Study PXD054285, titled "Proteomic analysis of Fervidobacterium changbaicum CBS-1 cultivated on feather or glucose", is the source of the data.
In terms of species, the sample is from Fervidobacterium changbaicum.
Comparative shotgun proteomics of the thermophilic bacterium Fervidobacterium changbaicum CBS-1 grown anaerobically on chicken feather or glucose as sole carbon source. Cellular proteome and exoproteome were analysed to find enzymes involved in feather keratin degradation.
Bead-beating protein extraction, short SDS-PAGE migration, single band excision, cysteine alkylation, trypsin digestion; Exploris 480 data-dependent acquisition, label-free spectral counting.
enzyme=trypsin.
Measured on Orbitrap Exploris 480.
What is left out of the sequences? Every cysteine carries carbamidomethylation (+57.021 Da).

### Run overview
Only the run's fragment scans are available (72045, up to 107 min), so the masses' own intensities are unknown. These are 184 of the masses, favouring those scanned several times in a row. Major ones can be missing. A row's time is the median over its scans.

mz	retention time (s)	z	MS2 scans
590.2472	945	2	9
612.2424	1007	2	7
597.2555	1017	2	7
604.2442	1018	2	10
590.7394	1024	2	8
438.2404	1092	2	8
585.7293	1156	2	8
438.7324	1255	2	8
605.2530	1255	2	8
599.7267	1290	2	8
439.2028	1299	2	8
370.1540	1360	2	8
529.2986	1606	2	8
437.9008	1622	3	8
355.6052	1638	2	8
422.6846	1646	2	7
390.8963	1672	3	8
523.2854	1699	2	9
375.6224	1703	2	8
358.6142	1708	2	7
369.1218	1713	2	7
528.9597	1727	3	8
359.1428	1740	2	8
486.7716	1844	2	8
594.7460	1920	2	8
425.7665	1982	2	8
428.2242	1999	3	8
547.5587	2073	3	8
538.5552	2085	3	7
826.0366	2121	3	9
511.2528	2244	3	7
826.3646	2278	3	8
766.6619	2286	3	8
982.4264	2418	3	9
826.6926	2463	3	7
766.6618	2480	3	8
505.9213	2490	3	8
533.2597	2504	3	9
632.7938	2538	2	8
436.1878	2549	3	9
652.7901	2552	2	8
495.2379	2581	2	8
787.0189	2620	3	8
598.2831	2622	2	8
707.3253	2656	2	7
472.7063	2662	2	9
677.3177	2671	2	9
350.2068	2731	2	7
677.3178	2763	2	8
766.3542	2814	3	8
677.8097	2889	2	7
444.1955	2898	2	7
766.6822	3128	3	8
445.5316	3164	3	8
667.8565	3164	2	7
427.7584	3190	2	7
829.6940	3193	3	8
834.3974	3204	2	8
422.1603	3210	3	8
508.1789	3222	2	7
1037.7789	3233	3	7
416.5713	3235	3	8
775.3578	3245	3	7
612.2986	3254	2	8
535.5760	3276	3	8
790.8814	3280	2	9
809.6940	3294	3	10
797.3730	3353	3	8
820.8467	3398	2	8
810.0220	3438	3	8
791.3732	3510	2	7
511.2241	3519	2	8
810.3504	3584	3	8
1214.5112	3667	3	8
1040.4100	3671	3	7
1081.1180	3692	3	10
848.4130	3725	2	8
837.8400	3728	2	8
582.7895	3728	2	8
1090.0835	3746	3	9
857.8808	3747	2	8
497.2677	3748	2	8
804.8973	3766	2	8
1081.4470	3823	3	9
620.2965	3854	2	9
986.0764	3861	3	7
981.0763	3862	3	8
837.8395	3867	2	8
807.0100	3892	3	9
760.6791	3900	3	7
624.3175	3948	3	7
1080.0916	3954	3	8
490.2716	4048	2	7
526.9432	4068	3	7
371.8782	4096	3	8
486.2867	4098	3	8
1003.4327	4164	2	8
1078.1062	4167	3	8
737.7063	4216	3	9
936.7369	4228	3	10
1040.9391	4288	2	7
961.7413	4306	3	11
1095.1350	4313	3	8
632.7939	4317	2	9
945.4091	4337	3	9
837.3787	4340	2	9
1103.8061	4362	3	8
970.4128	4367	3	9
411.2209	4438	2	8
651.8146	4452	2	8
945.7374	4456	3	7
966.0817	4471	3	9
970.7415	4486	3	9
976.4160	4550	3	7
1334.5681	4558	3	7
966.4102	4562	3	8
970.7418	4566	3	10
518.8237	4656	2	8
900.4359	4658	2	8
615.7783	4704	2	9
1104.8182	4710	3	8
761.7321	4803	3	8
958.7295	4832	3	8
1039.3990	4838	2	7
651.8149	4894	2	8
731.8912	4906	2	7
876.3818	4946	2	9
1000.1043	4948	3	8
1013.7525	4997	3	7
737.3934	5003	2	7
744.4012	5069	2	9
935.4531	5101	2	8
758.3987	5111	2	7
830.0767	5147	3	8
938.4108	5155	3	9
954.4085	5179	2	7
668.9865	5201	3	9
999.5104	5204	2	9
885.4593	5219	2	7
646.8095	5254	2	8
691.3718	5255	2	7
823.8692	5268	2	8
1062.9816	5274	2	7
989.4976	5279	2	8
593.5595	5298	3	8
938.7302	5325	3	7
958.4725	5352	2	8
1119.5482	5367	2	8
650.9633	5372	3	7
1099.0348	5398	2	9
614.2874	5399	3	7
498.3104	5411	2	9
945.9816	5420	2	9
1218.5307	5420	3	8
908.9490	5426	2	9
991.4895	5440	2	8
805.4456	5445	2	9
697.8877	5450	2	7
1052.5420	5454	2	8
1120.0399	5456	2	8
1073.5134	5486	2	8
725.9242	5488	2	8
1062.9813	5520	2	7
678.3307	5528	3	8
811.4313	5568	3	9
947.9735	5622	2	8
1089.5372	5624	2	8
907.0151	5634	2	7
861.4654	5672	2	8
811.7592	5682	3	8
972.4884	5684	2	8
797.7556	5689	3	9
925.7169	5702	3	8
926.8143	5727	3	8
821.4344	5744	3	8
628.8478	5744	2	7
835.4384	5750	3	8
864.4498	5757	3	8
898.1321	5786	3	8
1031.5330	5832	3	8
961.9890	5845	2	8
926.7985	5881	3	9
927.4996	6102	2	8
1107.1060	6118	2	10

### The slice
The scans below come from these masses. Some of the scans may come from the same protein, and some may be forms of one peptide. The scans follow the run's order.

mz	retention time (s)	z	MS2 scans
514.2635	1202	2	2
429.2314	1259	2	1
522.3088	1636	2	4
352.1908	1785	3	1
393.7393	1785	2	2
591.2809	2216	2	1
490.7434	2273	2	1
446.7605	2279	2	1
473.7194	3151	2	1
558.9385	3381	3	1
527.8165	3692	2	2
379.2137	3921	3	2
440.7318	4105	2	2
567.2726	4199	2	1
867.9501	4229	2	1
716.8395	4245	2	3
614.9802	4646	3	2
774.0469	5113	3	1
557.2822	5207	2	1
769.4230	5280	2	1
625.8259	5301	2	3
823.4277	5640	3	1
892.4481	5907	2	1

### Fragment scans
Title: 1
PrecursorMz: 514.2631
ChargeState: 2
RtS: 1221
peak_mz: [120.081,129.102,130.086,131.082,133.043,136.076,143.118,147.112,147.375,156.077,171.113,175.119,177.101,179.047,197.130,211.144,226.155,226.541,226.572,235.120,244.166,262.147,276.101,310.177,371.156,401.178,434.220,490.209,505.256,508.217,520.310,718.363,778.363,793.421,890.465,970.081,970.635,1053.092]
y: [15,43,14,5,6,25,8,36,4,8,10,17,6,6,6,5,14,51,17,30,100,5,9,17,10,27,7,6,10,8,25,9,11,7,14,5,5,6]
Peptide candidates:
  HPSADPLYK [99%]
Protein: DUF5110 domain-containing protein (CBS1_06645, A0ABX5QSD9)
Ions assigned: 129.102 is y1-H2O, 130.086 is y1-NH3, 136.076 is imm. Y, 147.112 is y1, 235.120 is b2, 310.177 is y2, 371.156 is PSAD internal, 490.209 is b5-H2O, 505.256 is precursor-H2O++, 508.217 is b5, 520.310 is y4, 718.363 is b7, 793.421 is y7, 890.465 is y8

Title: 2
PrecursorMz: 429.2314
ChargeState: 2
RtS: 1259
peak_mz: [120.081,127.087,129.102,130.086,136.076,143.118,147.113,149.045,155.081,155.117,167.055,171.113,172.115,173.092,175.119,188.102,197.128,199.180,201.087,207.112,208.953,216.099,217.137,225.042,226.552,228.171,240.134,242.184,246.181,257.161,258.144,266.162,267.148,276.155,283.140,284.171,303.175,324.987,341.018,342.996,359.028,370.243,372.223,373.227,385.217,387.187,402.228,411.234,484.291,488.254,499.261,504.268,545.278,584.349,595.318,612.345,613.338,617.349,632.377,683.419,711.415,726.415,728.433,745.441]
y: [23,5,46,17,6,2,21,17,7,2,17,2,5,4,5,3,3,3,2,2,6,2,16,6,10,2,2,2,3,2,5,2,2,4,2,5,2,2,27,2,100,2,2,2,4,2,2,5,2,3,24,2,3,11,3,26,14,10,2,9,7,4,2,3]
Peptide candidates:
  MLESLHK [90%]
Protein: DUF5110 domain-containing protein (CBS1_06645, A0ABX5QSD9)
Ions assigned: 129.102 is y1-H2O, 130.086 is y1-NH3, 147.113 is y1, 217.137 is a2, 266.162 is y2-H2O, 267.148 is y2-NH3, 284.171 is y2, 484.291 is y4, 595.318 is y5-H2O, 613.338 is y5, 726.415 is y6

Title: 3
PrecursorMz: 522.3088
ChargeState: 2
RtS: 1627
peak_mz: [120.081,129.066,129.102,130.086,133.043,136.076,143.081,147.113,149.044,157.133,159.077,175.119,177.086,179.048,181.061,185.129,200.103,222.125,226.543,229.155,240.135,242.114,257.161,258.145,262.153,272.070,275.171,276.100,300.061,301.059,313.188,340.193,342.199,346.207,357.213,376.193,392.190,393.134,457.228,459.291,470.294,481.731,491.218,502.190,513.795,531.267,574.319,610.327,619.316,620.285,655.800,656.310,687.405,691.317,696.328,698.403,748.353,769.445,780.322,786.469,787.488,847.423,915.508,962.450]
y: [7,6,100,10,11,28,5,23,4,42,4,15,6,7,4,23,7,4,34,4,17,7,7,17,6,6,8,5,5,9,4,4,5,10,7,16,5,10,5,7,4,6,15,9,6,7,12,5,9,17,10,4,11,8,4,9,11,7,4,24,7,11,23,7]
Peptide candidates:
  KEVLDIAQK [99%]
Protein: DUF5110 domain-containing protein (CBS1_06645, A0ABX5QSD9)
Ions assigned: 129.102 is y1-H2O, 130.086 is y1-NH3, 147.113 is y1, 240.135 is b2-H2O, 257.161 is y2-H2O, 258.145 is b2, 275.171 is y2, 313.188 is IAQ internal, 342.199 is EVL internal, 346.207 is y3, 357.213 is b3, 457.228 is EVLD internal, 459.291 is y4, 470.294 is b4, 513.795 is precursor-NH3++, 574.319 is y5, 687.405 is y6, 698.403 is b6, 769.445 is b7, 786.469 is y7, 915.508 is y8

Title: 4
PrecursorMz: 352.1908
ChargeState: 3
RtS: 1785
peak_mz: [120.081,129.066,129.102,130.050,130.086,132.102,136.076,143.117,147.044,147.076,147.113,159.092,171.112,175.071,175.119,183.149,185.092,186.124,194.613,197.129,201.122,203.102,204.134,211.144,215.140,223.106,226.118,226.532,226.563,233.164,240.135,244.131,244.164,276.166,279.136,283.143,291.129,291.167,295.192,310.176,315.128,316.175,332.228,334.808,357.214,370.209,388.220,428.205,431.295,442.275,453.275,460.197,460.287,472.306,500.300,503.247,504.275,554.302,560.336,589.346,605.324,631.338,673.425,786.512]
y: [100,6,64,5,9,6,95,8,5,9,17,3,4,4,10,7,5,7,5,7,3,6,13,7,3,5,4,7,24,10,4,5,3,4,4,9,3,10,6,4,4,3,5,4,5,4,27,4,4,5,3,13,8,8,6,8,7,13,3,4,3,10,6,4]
Peptide candidates:
  YFLKDPSGK [95%]
Protein: DUF5110 domain-containing protein (CBS1_06645, A0ABX5QSD9)
Ions assigned: 120.081 is imm. F, 129.102 is y1-H2O, 130.086 is y1-NH3, 136.076 is imm. Y, 147.113 is y1, 185.092 is PS internal, 186.124 is y2-H2O, 194.613 is y4++, 204.134 is y2, 244.131 is KD internal, 283.143 is a2, 291.167 is y3, 316.175 is y6++, 357.214 is LKD internal, 370.209 is y4-H2O, 388.220 is y4, 503.247 is y5, 631.338 is y6

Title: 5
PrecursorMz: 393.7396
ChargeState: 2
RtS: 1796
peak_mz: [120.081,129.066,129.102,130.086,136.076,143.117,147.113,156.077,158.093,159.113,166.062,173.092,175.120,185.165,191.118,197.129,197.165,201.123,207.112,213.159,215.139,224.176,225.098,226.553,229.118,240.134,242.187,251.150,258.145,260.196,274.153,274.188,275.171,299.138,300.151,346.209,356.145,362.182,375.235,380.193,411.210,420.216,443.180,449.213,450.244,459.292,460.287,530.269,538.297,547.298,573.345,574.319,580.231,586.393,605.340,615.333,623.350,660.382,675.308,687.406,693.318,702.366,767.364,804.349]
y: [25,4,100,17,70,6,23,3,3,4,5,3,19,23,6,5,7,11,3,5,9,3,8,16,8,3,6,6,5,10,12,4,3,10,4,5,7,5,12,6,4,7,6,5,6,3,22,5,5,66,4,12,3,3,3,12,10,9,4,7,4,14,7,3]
Against scan 3, this peptide measures about 257.14 Da lighter. Recurring here: that scan's y1, y2, y3, y4, y5 and y6. Moved by the same mass: scan 3's b4 to 213.159 (b2 here).
Peptide candidates:
  VLDIAQK [95%]
Protein: DUF5110 domain-containing protein (CBS1_06645, A0ABX5QSD9)
Ions assigned: 129.102 is y1-H2O, 130.086 is y1-NH3, 147.113 is y1, 185.165 is a2, 213.159 is b2, 258.145 is y2-NH3, 275.171 is y2, 346.209 is y3, 459.292 is y4, 574.319 is y5, 687.406 is y6

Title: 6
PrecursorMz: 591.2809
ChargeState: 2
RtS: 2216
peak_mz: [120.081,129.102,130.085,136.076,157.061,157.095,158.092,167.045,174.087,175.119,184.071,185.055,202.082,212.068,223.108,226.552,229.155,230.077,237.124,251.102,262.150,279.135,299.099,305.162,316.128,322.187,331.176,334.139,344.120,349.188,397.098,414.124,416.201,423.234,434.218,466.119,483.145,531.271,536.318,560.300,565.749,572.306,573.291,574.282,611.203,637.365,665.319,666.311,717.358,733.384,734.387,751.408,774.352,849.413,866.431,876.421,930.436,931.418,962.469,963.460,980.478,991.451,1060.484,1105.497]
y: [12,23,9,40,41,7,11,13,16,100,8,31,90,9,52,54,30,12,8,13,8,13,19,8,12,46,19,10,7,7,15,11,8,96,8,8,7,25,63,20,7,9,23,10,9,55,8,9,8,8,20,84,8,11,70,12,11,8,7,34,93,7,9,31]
Peptide candidates:
  SNNDNTLTFR [99%]
Protein: DUF5110 domain-containing protein (CBS1_06645, A0ABX5QSD9)
Ions assigned: 120.081 is imm. F, 158.092 is y1-NH3, 174.087 is a2, 175.119 is y1, 184.071 is b2-H2O, 185.055 is b2-NH3, 202.082 is b2, 230.077 is ND internal, 299.099 is b3-NH3, 305.162 is y2-NH3, 316.128 is b3, 322.187 is y2, 344.120 is NND internal, 414.124 is b4-NH3, 423.234 is y3, 536.318 is y4, 637.365 is y5, 734.387 is y6-NH3, 751.408 is y6, 849.413 is y7-NH3, 866.431 is y7, 962.469 is y8-H2O, 980.478 is y8

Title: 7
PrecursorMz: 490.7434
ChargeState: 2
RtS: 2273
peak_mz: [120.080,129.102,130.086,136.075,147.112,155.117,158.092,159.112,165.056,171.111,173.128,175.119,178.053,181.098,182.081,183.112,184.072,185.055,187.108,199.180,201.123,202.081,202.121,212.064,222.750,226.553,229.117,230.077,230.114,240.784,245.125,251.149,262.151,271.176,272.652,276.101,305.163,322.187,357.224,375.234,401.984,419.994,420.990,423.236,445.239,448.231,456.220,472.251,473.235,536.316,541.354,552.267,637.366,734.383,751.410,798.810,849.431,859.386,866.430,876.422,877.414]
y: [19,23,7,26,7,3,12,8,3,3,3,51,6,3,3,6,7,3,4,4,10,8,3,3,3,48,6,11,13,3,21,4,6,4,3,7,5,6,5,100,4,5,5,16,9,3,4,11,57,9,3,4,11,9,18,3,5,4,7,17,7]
Compared with scan 6, the neutral mass is about 201.07 Da lighter. The peaks in common include scan 6's y1, y2, y3, y4, y5, y6 and y7.
Peptide candidates:
  NDNTLTFR [99%]
Protein: DUF5110 domain-containing protein (CBS1_06645, A0ABX5QSD9)
Ions assigned: 120.080 is imm. F, 158.092 is y1-NH3, 175.119 is y1, 202.081 is a2, 212.064 is b2-H2O, 230.077 is b2, 305.163 is y2-NH3, 322.187 is y2, 423.236 is y3, 536.316 is y4, 637.366 is y5, 734.383 is y6-NH3, 751.410 is y6, 866.430 is y7

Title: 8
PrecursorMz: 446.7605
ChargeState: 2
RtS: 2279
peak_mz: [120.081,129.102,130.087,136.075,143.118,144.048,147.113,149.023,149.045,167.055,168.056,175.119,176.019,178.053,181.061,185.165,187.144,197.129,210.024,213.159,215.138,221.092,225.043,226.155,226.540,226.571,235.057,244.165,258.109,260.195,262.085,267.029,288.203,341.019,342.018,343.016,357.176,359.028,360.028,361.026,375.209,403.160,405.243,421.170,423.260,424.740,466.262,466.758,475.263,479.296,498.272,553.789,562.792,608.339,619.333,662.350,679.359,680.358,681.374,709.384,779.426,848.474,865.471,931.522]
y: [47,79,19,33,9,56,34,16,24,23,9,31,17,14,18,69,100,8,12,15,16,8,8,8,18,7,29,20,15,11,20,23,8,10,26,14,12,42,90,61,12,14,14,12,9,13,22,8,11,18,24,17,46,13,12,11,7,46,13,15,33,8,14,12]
Peptide candidates:
  IVEQYLK [80%]
  anything else [20%]
Protein: DUF5110 domain-containing protein (CBS1_06645, A0ABX5QSD9), if the peptide is right
Ions assigned: 129.102 is y1-H2O, 130.087 is y1-NH3, 136.075 is imm. Y, 147.113 is y1, 185.165 is a2, 213.159 is b2, 260.195 is y2, 423.260 is y3, 662.350 is y5-H2O, 680.358 is y5, 779.426 is y6
Probably co-isolated: NM(ox)VIGVTEGFKK, 3+, precursor 446.91. Ions: 262.085 is b2, 479.296 is y4, 608.339 is y5, 709.384 is y6, 865.471 is y8

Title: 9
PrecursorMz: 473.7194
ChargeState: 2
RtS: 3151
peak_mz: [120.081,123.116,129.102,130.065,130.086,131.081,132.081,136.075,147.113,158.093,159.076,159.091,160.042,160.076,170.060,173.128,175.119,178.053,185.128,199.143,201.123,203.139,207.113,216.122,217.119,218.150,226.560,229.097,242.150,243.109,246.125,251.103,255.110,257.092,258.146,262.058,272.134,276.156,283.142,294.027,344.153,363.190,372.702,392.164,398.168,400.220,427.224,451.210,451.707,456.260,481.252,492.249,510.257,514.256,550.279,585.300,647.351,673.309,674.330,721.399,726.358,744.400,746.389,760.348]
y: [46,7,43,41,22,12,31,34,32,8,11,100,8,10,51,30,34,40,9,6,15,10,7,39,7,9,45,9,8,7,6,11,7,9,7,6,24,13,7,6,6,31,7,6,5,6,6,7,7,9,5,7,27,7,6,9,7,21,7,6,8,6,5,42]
Peptide candidates:
  WSYFSEK [99%]
Protein: DUF5110 domain-containing protein (CBS1_06645, A0ABX5QSD9)
Ions assigned: 120.081 is imm. F, 129.102 is y1-H2O, 130.086 is y1-NH3, 136.075 is imm. Y, 147.113 is y1, 159.091 is imm. W, 246.125 is a2, 258.146 is y2-H2O, 276.156 is y2, 363.190 is y3, 398.168 is SYF internal, 492.249 is y4-H2O, 510.257 is y4, 673.309 is y5, 760.348 is y6

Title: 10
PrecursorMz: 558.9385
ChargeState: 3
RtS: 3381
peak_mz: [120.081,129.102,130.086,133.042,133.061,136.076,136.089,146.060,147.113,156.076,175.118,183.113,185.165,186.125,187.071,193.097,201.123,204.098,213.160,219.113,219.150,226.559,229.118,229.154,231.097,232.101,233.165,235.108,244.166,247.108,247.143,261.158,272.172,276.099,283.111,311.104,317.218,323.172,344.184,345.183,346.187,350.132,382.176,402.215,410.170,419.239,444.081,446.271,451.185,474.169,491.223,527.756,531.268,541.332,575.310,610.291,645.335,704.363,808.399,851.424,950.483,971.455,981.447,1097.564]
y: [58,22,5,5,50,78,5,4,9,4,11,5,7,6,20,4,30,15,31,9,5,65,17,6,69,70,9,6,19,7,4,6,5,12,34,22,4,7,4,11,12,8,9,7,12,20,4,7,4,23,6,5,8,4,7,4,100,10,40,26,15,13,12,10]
Peptide candidates:
  VEEGYFVFEEGKNK [99%]
Protein: DUF5110 domain-containing protein (CBS1_06645, A0ABX5QSD9)
Ions assigned: 120.081 is imm. F, 129.102 is y1-H2O, 130.086 is y1-NH3, 136.076 is imm. Y, 147.113 is y1, 201.123 is a2, 229.118 is b2, 261.158 is y2, 350.132 is EGY internal, 446.271 is y4, 575.310 is y5, 704.363 is y6, 851.424 is y7, 950.483 is y8, 971.455 is b8, 1097.564 is y9
Probably co-isolated: M(ox)YYPEPFR, 2+, precursor 559.75. Ions: 175.118 is y1, 311.104 is b2, 419.239 is y3, 474.169 is b3, 645.335 is y5, 808.399 is y6

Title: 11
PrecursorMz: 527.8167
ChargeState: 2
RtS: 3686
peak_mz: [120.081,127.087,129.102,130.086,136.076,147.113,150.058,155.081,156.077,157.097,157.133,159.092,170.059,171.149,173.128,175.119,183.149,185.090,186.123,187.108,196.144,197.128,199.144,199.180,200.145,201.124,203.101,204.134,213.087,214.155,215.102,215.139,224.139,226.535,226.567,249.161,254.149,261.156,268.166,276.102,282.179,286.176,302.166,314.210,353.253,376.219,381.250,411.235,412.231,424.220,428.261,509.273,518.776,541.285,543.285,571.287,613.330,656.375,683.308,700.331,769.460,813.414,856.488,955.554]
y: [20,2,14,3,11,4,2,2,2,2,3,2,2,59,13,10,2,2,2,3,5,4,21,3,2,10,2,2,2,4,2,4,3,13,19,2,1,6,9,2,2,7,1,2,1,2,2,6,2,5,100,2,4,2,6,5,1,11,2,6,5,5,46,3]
Peptide candidates:
  VVSILDPGVR [99%]
Protein: DUF5110 domain-containing protein (CBS1_06645, A0ABX5QSD9)
Ions assigned: 127.087 is PG-CO internal, 129.102 is GV-CO internal, 155.081 is PG internal, 157.097 is GV internal, 171.149 is a2, 173.128 is SI-CO internal, 175.119 is y1, 185.090 is DP-CO internal, 187.108 is VS internal, 199.144 is b2, 200.145 is b2 M+1, 201.124 is SI internal, 213.087 is DP internal, 254.149 is PGV internal, 268.166 is b3-H2O, 286.176 is b3, 381.250 is b4-H2O, 411.235 is y4-NH3, 428.261 is y4, 543.285 is y5, 656.375 is y6, 769.460 is y7, 856.488 is y8, 955.554 is y9
Probably co-isolated: QLIEFYGGK, 2+, precursor 527.78. Ions: 147.113 is y1, 204.134 is y2, 261.156 is y3, 424.220 is y4, 571.287 is y5, 700.331 is y6, 813.414 is y7

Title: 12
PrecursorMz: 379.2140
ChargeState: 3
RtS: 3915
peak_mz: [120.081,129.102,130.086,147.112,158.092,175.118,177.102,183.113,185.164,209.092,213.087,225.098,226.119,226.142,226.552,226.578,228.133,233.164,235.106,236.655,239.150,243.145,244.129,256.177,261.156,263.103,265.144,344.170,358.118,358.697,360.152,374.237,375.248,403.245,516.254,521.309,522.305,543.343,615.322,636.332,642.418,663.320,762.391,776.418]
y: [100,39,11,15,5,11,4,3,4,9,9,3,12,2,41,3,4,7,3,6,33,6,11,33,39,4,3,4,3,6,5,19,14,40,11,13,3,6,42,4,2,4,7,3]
Peptide candidates:
  VRFPDFLNK [99%]
Protein: DUF5110 domain-containing protein (CBS1_06645, A0ABX5QSD9)
Ions assigned: 120.081 is b2-NH3++, 129.102 is y1-H2O, 130.086 is y1-NH3, 147.112 is y1, 213.087 is PD internal, 228.133 is LN internal, 235.106 is DF-CO internal, 239.150 is b2-NH3, 243.145 is y2-H2O, 244.129 is y2-NH3, 256.177 is b2, 261.156 is y2, 263.103 is DF internal, 360.152 is FPD internal, 374.237 is y3, 375.248 is a3, 403.245 is b3, 516.254 is RFPD internal, 521.309 is y4, 615.322 is b5, 636.332 is y5, 762.391 is b6

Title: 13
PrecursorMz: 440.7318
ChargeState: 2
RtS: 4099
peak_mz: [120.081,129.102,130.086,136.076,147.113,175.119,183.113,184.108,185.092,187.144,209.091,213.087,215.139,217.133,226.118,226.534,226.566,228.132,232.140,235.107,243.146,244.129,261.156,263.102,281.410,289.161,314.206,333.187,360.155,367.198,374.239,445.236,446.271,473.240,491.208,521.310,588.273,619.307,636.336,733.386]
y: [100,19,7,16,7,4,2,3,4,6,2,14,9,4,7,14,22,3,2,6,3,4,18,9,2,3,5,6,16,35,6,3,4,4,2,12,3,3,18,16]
Compared with scan 12, this peptide measures about 255.17 Da lighter. Shared peaks include scan 12's y1, y2, y3, y4 and y5. Shifted by that mass: scan 12's b5 to 360.155 (b3 here).
Peptide candidates:
  FPDFLNK [99%]
Protein: DUF5110 domain-containing protein (CBS1_06645, A0ABX5QSD9)
Ions assigned: 120.081 is imm. F, 129.102 is y1-H2O, 130.086 is y1-NH3, 147.113 is y1, 185.092 is PD-CO internal, 213.087 is PD internal, 217.133 is a2, 228.132 is LN internal, 235.107 is DF-CO internal, 243.146 is y2-H2O, 244.129 is y2-NH3, 261.156 is y2, 263.102 is DF internal, 360.155 is b3, 367.198 is y6++, 374.239 is y3, 473.240 is PDFL internal, 521.310 is y4, 619.307 is y5-NH3, 636.336 is y5, 733.386 is y6

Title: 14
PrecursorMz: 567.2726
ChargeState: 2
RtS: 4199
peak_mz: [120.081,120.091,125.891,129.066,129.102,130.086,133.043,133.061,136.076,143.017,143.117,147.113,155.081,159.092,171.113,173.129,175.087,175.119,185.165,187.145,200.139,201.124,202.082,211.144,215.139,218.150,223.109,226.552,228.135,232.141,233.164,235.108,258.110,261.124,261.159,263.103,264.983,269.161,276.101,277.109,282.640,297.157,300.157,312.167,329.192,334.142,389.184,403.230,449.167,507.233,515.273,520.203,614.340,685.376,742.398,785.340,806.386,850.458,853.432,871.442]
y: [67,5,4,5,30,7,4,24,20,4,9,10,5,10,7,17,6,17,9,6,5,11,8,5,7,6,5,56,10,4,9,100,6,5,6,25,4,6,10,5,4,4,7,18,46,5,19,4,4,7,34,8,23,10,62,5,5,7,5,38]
Peptide candidates:
  DFEGAVWPGR [99%]
Protein: DUF5110 domain-containing protein (CBS1_06645, A0ABX5QSD9)
Ions assigned: 120.081 is imm. F, 129.066 is GA internal, 143.117 is AV-CO internal, 155.081 is PG internal, 159.092 is imm. W, 171.113 is AV internal, 175.119 is y1, 228.135 is GAV internal, 232.141 is y2, 235.108 is a2, 258.110 is EGA internal, 263.103 is b2, 312.167 is y3-NH3, 329.192 is y3, 334.142 is FEG internal, 449.167 is b4, 515.273 is y4, 520.203 is b5, 614.340 is y5, 685.376 is y6, 742.398 is y7, 853.432 is y8-H2O, 871.442 is y8

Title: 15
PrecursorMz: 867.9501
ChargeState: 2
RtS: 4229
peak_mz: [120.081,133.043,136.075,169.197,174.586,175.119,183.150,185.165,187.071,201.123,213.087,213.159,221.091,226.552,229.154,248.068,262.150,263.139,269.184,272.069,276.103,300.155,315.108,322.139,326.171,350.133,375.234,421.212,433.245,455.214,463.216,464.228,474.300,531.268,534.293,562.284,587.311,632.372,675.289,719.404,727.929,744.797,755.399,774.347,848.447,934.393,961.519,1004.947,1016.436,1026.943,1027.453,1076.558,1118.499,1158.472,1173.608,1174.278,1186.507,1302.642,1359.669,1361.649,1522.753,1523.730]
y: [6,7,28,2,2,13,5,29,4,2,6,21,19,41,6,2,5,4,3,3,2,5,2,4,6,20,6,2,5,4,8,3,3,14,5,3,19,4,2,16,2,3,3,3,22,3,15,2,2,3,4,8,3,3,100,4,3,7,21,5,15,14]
Peptide candidates:
  LVYGEPDIESSAVLSR [99%]
Protein: DUF5110 domain-containing protein (CBS1_06645, A0ABX5QSD9)
Ions assigned: 136.075 is imm. Y, 175.119 is y1, 185.165 is a2, 187.071 is GE internal, 201.123 is LS internal, 213.087 is PD internal, 213.159 is b2, 221.091 is YG internal, 262.150 is y2, 263.139 is VY internal, 326.171 is PDI internal, 350.133 is YGE internal, 375.234 is y3, 433.245 is b4, 455.214 is EPDI internal, 474.300 is y4, 534.293 is a5, 562.284 is b5, 587.311 is y11++, 632.372 is y6, 719.404 is y7, 848.447 is y8, 961.519 is y9, 1076.558 is y10, 1173.608 is y11, 1302.642 is y12, 1359.669 is y13, 1522.753 is y14

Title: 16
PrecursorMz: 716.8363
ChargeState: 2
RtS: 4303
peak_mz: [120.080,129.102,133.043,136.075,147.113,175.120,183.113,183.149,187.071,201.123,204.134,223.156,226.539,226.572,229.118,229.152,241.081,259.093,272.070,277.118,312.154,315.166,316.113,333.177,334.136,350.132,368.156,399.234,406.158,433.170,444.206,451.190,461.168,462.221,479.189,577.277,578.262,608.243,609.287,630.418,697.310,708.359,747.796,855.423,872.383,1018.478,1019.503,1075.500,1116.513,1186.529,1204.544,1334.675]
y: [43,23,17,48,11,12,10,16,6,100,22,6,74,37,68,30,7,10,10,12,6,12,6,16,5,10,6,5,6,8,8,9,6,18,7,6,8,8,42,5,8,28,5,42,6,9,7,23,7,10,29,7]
Relative to scan 10, the neutral mass is about 242.14 Da lighter. Shared peaks include that scan's b2 and y1. Shifted by that mass: that scan's y4 to 204.134 (y2 here), y5 to 333.177 (y3 here), y6 to 462.221 (y4 here), y7 to 609.287 (y5 here), y8 to 708.359 (y6 here).
Peptide candidates:
  VEEGYFVFEEGK [99%]
Protein: DUF5110 domain-containing protein (CBS1_06645, A0ABX5QSD9)
Ions assigned: 120.080 is imm. F, 129.102 is y1-H2O, 136.075 is imm. Y, 147.113 is y1, 187.071 is EG internal, 201.123 is a2, 204.134 is y2, 229.118 is b2, 241.081 is EE-H2O internal, 259.093 is EE internal, 277.118 is FE internal, 315.166 is y3-H2O, 316.113 is EEG internal, 333.177 is y3, 350.132 is EGY internal, 406.158 is FEE internal, 444.206 is y4-H2O, 462.221 is y4, 609.287 is y5, 708.359 is y6, 855.423 is y7, 1018.478 is y8, 1075.500 is y9, 1186.529 is y10-H2O, 1204.544 is y10

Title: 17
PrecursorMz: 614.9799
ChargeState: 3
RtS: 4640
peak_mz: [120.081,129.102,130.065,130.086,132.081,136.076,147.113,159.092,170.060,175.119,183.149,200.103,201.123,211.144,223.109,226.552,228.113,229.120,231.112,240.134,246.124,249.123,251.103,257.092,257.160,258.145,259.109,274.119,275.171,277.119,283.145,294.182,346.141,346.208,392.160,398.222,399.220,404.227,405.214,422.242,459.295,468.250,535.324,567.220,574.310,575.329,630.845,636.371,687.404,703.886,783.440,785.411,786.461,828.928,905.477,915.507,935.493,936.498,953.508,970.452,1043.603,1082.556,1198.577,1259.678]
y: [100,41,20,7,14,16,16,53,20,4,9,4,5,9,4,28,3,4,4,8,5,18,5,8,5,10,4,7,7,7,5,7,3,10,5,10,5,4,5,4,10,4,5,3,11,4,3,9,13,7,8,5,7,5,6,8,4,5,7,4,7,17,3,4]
Relative to scan 3, this peptide measures about 799.31 Da heavier. Recurring here: that scan's y1, y2, y3, y4, y5, y6, y7 and y8.
Peptide candidates:
  WSYFSEKEVLDIAQK [99%]
Protein: DUF5110 domain-containing protein (CBS1_06645, A0ABX5QSD9)
Ions assigned: 120.081 is imm. F, 129.102 is y1-H2O, 130.086 is y1-NH3, 136.076 is imm. Y, 147.113 is y1, 159.092 is imm. W, 200.103 is AQ internal, 201.123 is EV-CO internal, 223.109 is SY-CO internal, 229.120 is EV internal, 246.124 is a2, 251.103 is SY internal, 257.160 is y2-H2O, 258.145 is y2-NH3, 274.119 is b2, 275.171 is y2, 346.208 is y3, 459.295 is y4, 574.310 is y5, 687.404 is y6, 703.886 is y12++, 785.411 is y13++, 786.461 is y7, 828.928 is y14++, 915.507 is y8, 1043.603 is y9, 1259.678 is y11

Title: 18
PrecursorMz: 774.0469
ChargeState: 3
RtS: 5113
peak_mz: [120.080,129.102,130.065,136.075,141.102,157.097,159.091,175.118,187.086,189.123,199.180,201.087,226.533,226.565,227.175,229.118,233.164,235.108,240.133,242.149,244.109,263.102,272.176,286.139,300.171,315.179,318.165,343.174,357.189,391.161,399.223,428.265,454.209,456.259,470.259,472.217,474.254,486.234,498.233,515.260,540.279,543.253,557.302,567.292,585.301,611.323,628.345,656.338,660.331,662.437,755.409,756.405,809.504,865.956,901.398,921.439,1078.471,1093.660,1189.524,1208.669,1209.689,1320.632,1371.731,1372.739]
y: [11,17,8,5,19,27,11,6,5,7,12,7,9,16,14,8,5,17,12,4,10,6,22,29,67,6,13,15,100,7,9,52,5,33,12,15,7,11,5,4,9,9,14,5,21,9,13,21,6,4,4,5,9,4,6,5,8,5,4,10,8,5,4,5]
Peptide candidates:
  DFQAQTEEYN(deam)GQVFFVLKR [85%]
  anything else [15%]
Protein: DUF5110 domain-containing protein (CBS1_06645, A0ABX5QSD9)
Ions assigned: 120.080 is imm. F, 136.075 is imm. Y, 175.118 is y1, 235.108 is a2, 263.102 is b2, 391.161 is b3, 662.437 is y5, 809.504 is y6, 865.956 is y14++, 921.439 is y15-NH3++, 1093.660 is y9, 1208.669 is y10, 1371.731 is y11, 1372.739 is y11 M+1

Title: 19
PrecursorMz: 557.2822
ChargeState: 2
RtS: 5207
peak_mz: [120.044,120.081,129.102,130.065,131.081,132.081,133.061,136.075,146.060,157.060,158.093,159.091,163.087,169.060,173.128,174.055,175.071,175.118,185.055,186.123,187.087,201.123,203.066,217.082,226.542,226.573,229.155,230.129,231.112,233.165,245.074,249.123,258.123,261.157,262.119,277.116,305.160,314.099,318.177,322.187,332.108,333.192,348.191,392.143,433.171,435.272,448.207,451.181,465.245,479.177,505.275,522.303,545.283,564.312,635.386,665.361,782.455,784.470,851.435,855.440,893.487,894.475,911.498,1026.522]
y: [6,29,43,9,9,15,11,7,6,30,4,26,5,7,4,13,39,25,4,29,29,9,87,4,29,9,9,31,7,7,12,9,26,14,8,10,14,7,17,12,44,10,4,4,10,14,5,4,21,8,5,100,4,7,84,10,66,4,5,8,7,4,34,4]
Peptide candidates:
  SDEFISLFR [99%]
Protein: DUF5110 domain-containing protein (CBS1_06645, A0ABX5QSD9)
Ions assigned: 120.081 is imm. F, 158.093 is y1-NH3, 173.128 is IS-CO internal, 175.071 is a2, 175.118 is y1, 185.055 is b2-H2O, 201.123 is IS internal, 203.066 is b2, 217.082 is DE-CO internal, 245.074 is DE internal, 249.123 is EF-CO internal, 277.116 is EF internal, 305.160 is y2-NH3, 314.099 is b3-H2O, 322.187 is y2, 332.108 is b3, 348.191 is FIS internal, 392.143 is DEF internal, 435.272 is y3, 451.181 is a4, 479.177 is b4, 505.275 is y4-NH3, 522.303 is y4, 635.386 is y5, 782.455 is y6, 893.487 is y7-H2O, 894.475 is y7-NH3, 911.498 is y7, 1026.522 is y8

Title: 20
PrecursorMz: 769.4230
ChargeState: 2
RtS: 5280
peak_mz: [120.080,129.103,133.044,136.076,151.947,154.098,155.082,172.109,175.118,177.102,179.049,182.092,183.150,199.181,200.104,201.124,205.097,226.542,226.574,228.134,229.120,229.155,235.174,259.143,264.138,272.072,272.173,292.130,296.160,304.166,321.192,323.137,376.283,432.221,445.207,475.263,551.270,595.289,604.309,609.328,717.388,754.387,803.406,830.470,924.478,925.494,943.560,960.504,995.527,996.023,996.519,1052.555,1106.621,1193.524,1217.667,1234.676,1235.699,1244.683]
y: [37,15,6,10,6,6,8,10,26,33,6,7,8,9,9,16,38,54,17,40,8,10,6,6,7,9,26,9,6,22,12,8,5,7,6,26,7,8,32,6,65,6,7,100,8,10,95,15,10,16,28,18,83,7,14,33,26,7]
Peptide candidates:
  GFVQYIIIENSVR [99%]
Protein: DUF5110 domain-containing protein (CBS1_06645, A0ABX5QSD9)
Ions assigned: 120.080 is imm. F, 136.076 is imm. Y, 175.118 is y1, 177.102 is a2, 205.097 is b2, 228.134 is VQ internal, 292.130 is QY internal, 304.166 is b3, 432.221 is b4, 475.263 is y4, 595.289 is b5, 604.309 is y5, 609.328 is y10-NH3++, 717.388 is y6, 830.470 is y7, 943.560 is y8, 1106.621 is y9, 1217.667 is y10-NH3, 1234.676 is y10

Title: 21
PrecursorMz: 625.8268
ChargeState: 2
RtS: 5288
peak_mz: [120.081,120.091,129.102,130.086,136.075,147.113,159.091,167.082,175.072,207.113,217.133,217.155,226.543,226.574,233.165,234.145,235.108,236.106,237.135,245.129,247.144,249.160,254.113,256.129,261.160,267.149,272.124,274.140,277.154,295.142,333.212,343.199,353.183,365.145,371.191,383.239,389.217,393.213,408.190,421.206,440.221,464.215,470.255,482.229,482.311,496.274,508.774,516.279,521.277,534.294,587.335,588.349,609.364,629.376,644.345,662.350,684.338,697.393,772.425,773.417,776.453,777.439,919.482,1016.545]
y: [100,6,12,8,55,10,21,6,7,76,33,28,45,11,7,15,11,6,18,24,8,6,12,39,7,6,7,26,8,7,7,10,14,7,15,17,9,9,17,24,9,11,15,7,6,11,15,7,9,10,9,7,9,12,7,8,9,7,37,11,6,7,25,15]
Peptide candidates:
  SFPFYIYVSK [99%]
Protein: DUF5110 domain-containing protein (CBS1_06645, A0ABX5QSD9)
Ions assigned: 120.081 is imm. F, 129.102 is y1-H2O, 130.086 is y1-NH3, 136.075 is imm. Y, 147.113 is y1, 207.113 is a2, 234.145 is y2, 235.108 is b2, 333.212 is y3, 408.190 is PFY internal, 440.221 is YIY internal, 496.274 is y4, 508.774 is y8++, 521.277 is PFYI internal, 609.364 is y5, 684.338 is PFYIY internal, 772.425 is y6, 919.482 is y7, 1016.545 is y8

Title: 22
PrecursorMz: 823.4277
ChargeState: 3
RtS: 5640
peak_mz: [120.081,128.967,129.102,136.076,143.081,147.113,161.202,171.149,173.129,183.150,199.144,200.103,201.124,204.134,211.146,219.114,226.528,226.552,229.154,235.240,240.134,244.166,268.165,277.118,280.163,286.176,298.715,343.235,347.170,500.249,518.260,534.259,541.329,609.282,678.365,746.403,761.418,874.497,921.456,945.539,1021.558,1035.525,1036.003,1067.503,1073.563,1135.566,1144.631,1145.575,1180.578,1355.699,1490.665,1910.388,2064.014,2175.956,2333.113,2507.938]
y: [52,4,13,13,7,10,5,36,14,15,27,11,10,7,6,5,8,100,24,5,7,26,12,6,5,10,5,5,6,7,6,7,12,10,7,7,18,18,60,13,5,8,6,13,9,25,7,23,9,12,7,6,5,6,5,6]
Against scan 16, this peptide measures about 1035.60 Da heavier. The peaks in common include scan 16's y1, y2 and y5.
Peptide candidates:
  VVSILDPGVRVEEGYFVFEEGK [90%]
Protein: DUF5110 domain-containing protein (CBS1_06645, A0ABX5QSD9)
Ions assigned: 120.081 is imm. F, 129.102 is y1-H2O, 136.076 is imm. Y, 147.113 is y1, 171.149 is a2, 199.144 is b2, 204.134 is y2, 268.165 is b3-H2O, 286.176 is b3, 609.282 is y5, 921.456 is y16++, 1135.566 is y20++

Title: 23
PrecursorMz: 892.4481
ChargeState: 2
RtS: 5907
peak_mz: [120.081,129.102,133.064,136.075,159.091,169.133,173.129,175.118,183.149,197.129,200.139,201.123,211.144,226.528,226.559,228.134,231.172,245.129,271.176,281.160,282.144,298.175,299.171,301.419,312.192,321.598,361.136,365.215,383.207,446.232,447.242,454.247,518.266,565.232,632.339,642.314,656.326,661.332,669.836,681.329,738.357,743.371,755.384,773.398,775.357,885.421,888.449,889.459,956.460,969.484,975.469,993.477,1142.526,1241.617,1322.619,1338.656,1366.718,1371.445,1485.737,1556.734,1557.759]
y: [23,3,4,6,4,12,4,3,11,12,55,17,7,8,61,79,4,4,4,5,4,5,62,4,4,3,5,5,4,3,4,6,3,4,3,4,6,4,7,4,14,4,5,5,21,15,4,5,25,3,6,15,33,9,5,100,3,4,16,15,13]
Peptide candidates:
  NIAFPVWAFGYQQSR [99%]
Protein: DUF5110 domain-containing protein (CBS1_06645, A0ABX5QSD9)
Ions assigned: 120.081 is imm. F, 136.075 is imm. Y, 159.091 is imm. W, 169.133 is PV-CO internal, 175.118 is y1, 197.129 is PV internal, 200.139 is a2, 228.134 is b2, 245.129 is y2-NH3, 271.176 is a3, 281.160 is b3-H2O, 282.144 is b3-NH3, 299.171 is b3, 383.207 is PVW internal, 446.232 is b4, 454.247 is PVWA internal, 518.266 is y4, 661.332 is y11-NH3++, 669.836 is y11++, 681.329 is y5, 738.357 is y6, 743.371 is y12++, 885.421 is y7, 956.460 is y8, 1142.526 is y9, 1241.617 is y10, 1338.656 is y11, 1485.737 is y12, 1556.734 is y13

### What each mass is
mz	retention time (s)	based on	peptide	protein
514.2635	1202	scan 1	HPSADPLYK	DUF5110 domain-containing protein (A0ABX5QSD9)
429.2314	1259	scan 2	MLESLHK	DUF5110 domain-containing protein (A0ABX5QSD9)
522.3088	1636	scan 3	KEVLDIAQK	DUF5110 domain-containing protein (A0ABX5QSD9)
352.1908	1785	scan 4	YFLKDPSGK	DUF5110 domain-containing protein (A0ABX5QSD9)
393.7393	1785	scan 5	VLDIAQK	DUF5110 domain-containing protein (A0ABX5QSD9)
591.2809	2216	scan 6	SNNDNTLTFR	DUF5110 domain-containing protein (A0ABX5QSD9)
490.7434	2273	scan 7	NDNTLTFR	DUF5110 domain-containing protein (A0ABX5QSD9)
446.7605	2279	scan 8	IVEQYLK (uncertain)	DUF5110 domain-containing protein (A0ABX5QSD9), if the peptide is right
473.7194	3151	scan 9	WSYFSEK	DUF5110 domain-containing protein (A0ABX5QSD9)
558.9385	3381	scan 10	VEEGYFVFEEGKNK	DUF5110 domain-containing protein (A0ABX5QSD9)
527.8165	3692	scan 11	VVSILDPGVR	DUF5110 domain-containing protein (A0ABX5QSD9)
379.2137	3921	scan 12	VRFPDFLNK	DUF5110 domain-containing protein (A0ABX5QSD9)
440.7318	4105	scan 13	FPDFLNK	DUF5110 domain-containing protein (A0ABX5QSD9)
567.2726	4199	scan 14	DFEGAVWPGR	DUF5110 domain-containing protein (A0ABX5QSD9)
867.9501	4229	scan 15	LVYGEPDIESSAVLSR	DUF5110 domain-containing protein (A0ABX5QSD9)
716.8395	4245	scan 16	VEEGYFVFEEGK	DUF5110 domain-containing protein (A0ABX5QSD9)
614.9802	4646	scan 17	WSYFSEKEVLDIAQK	DUF5110 domain-containing protein (A0ABX5QSD9)
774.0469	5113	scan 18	DFQAQTEEYN(deam)GQVFFVLKR	DUF5110 domain-containing protein (A0ABX5QSD9)
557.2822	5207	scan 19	SDEFISLFR	DUF5110 domain-containing protein (A0ABX5QSD9)
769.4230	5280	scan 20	GFVQYIIIENSVR	DUF5110 domain-containing protein (A0ABX5QSD9)
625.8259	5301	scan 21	SFPFYIYVSK	DUF5110 domain-containing protein (A0ABX5QSD9)
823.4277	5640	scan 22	VVSILDPGVRVEEGYFVFEEGK	DUF5110 domain-containing protein (A0ABX5QSD9)
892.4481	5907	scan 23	NIAFPVWAFGYQQSR	DUF5110 domain-containing protein (A0ABX5QSD9)

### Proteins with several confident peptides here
- Scans 1, 2, 3, 4, 5, 6, 7, 9, 10, 11, 12, 13, 14, 15, 16, 17, 18, 19, 20, 21, 22 and 23: 22 peptides of DUF5110 domain-containing protein (CBS1_06645, A0ABX5QSD9). These scans cover residues 5-20, 30-57, 93-111, 133-142, 147-159, 172-201, 238-244 and 249-300 of its 722 residues. Scan 8 may belong here too.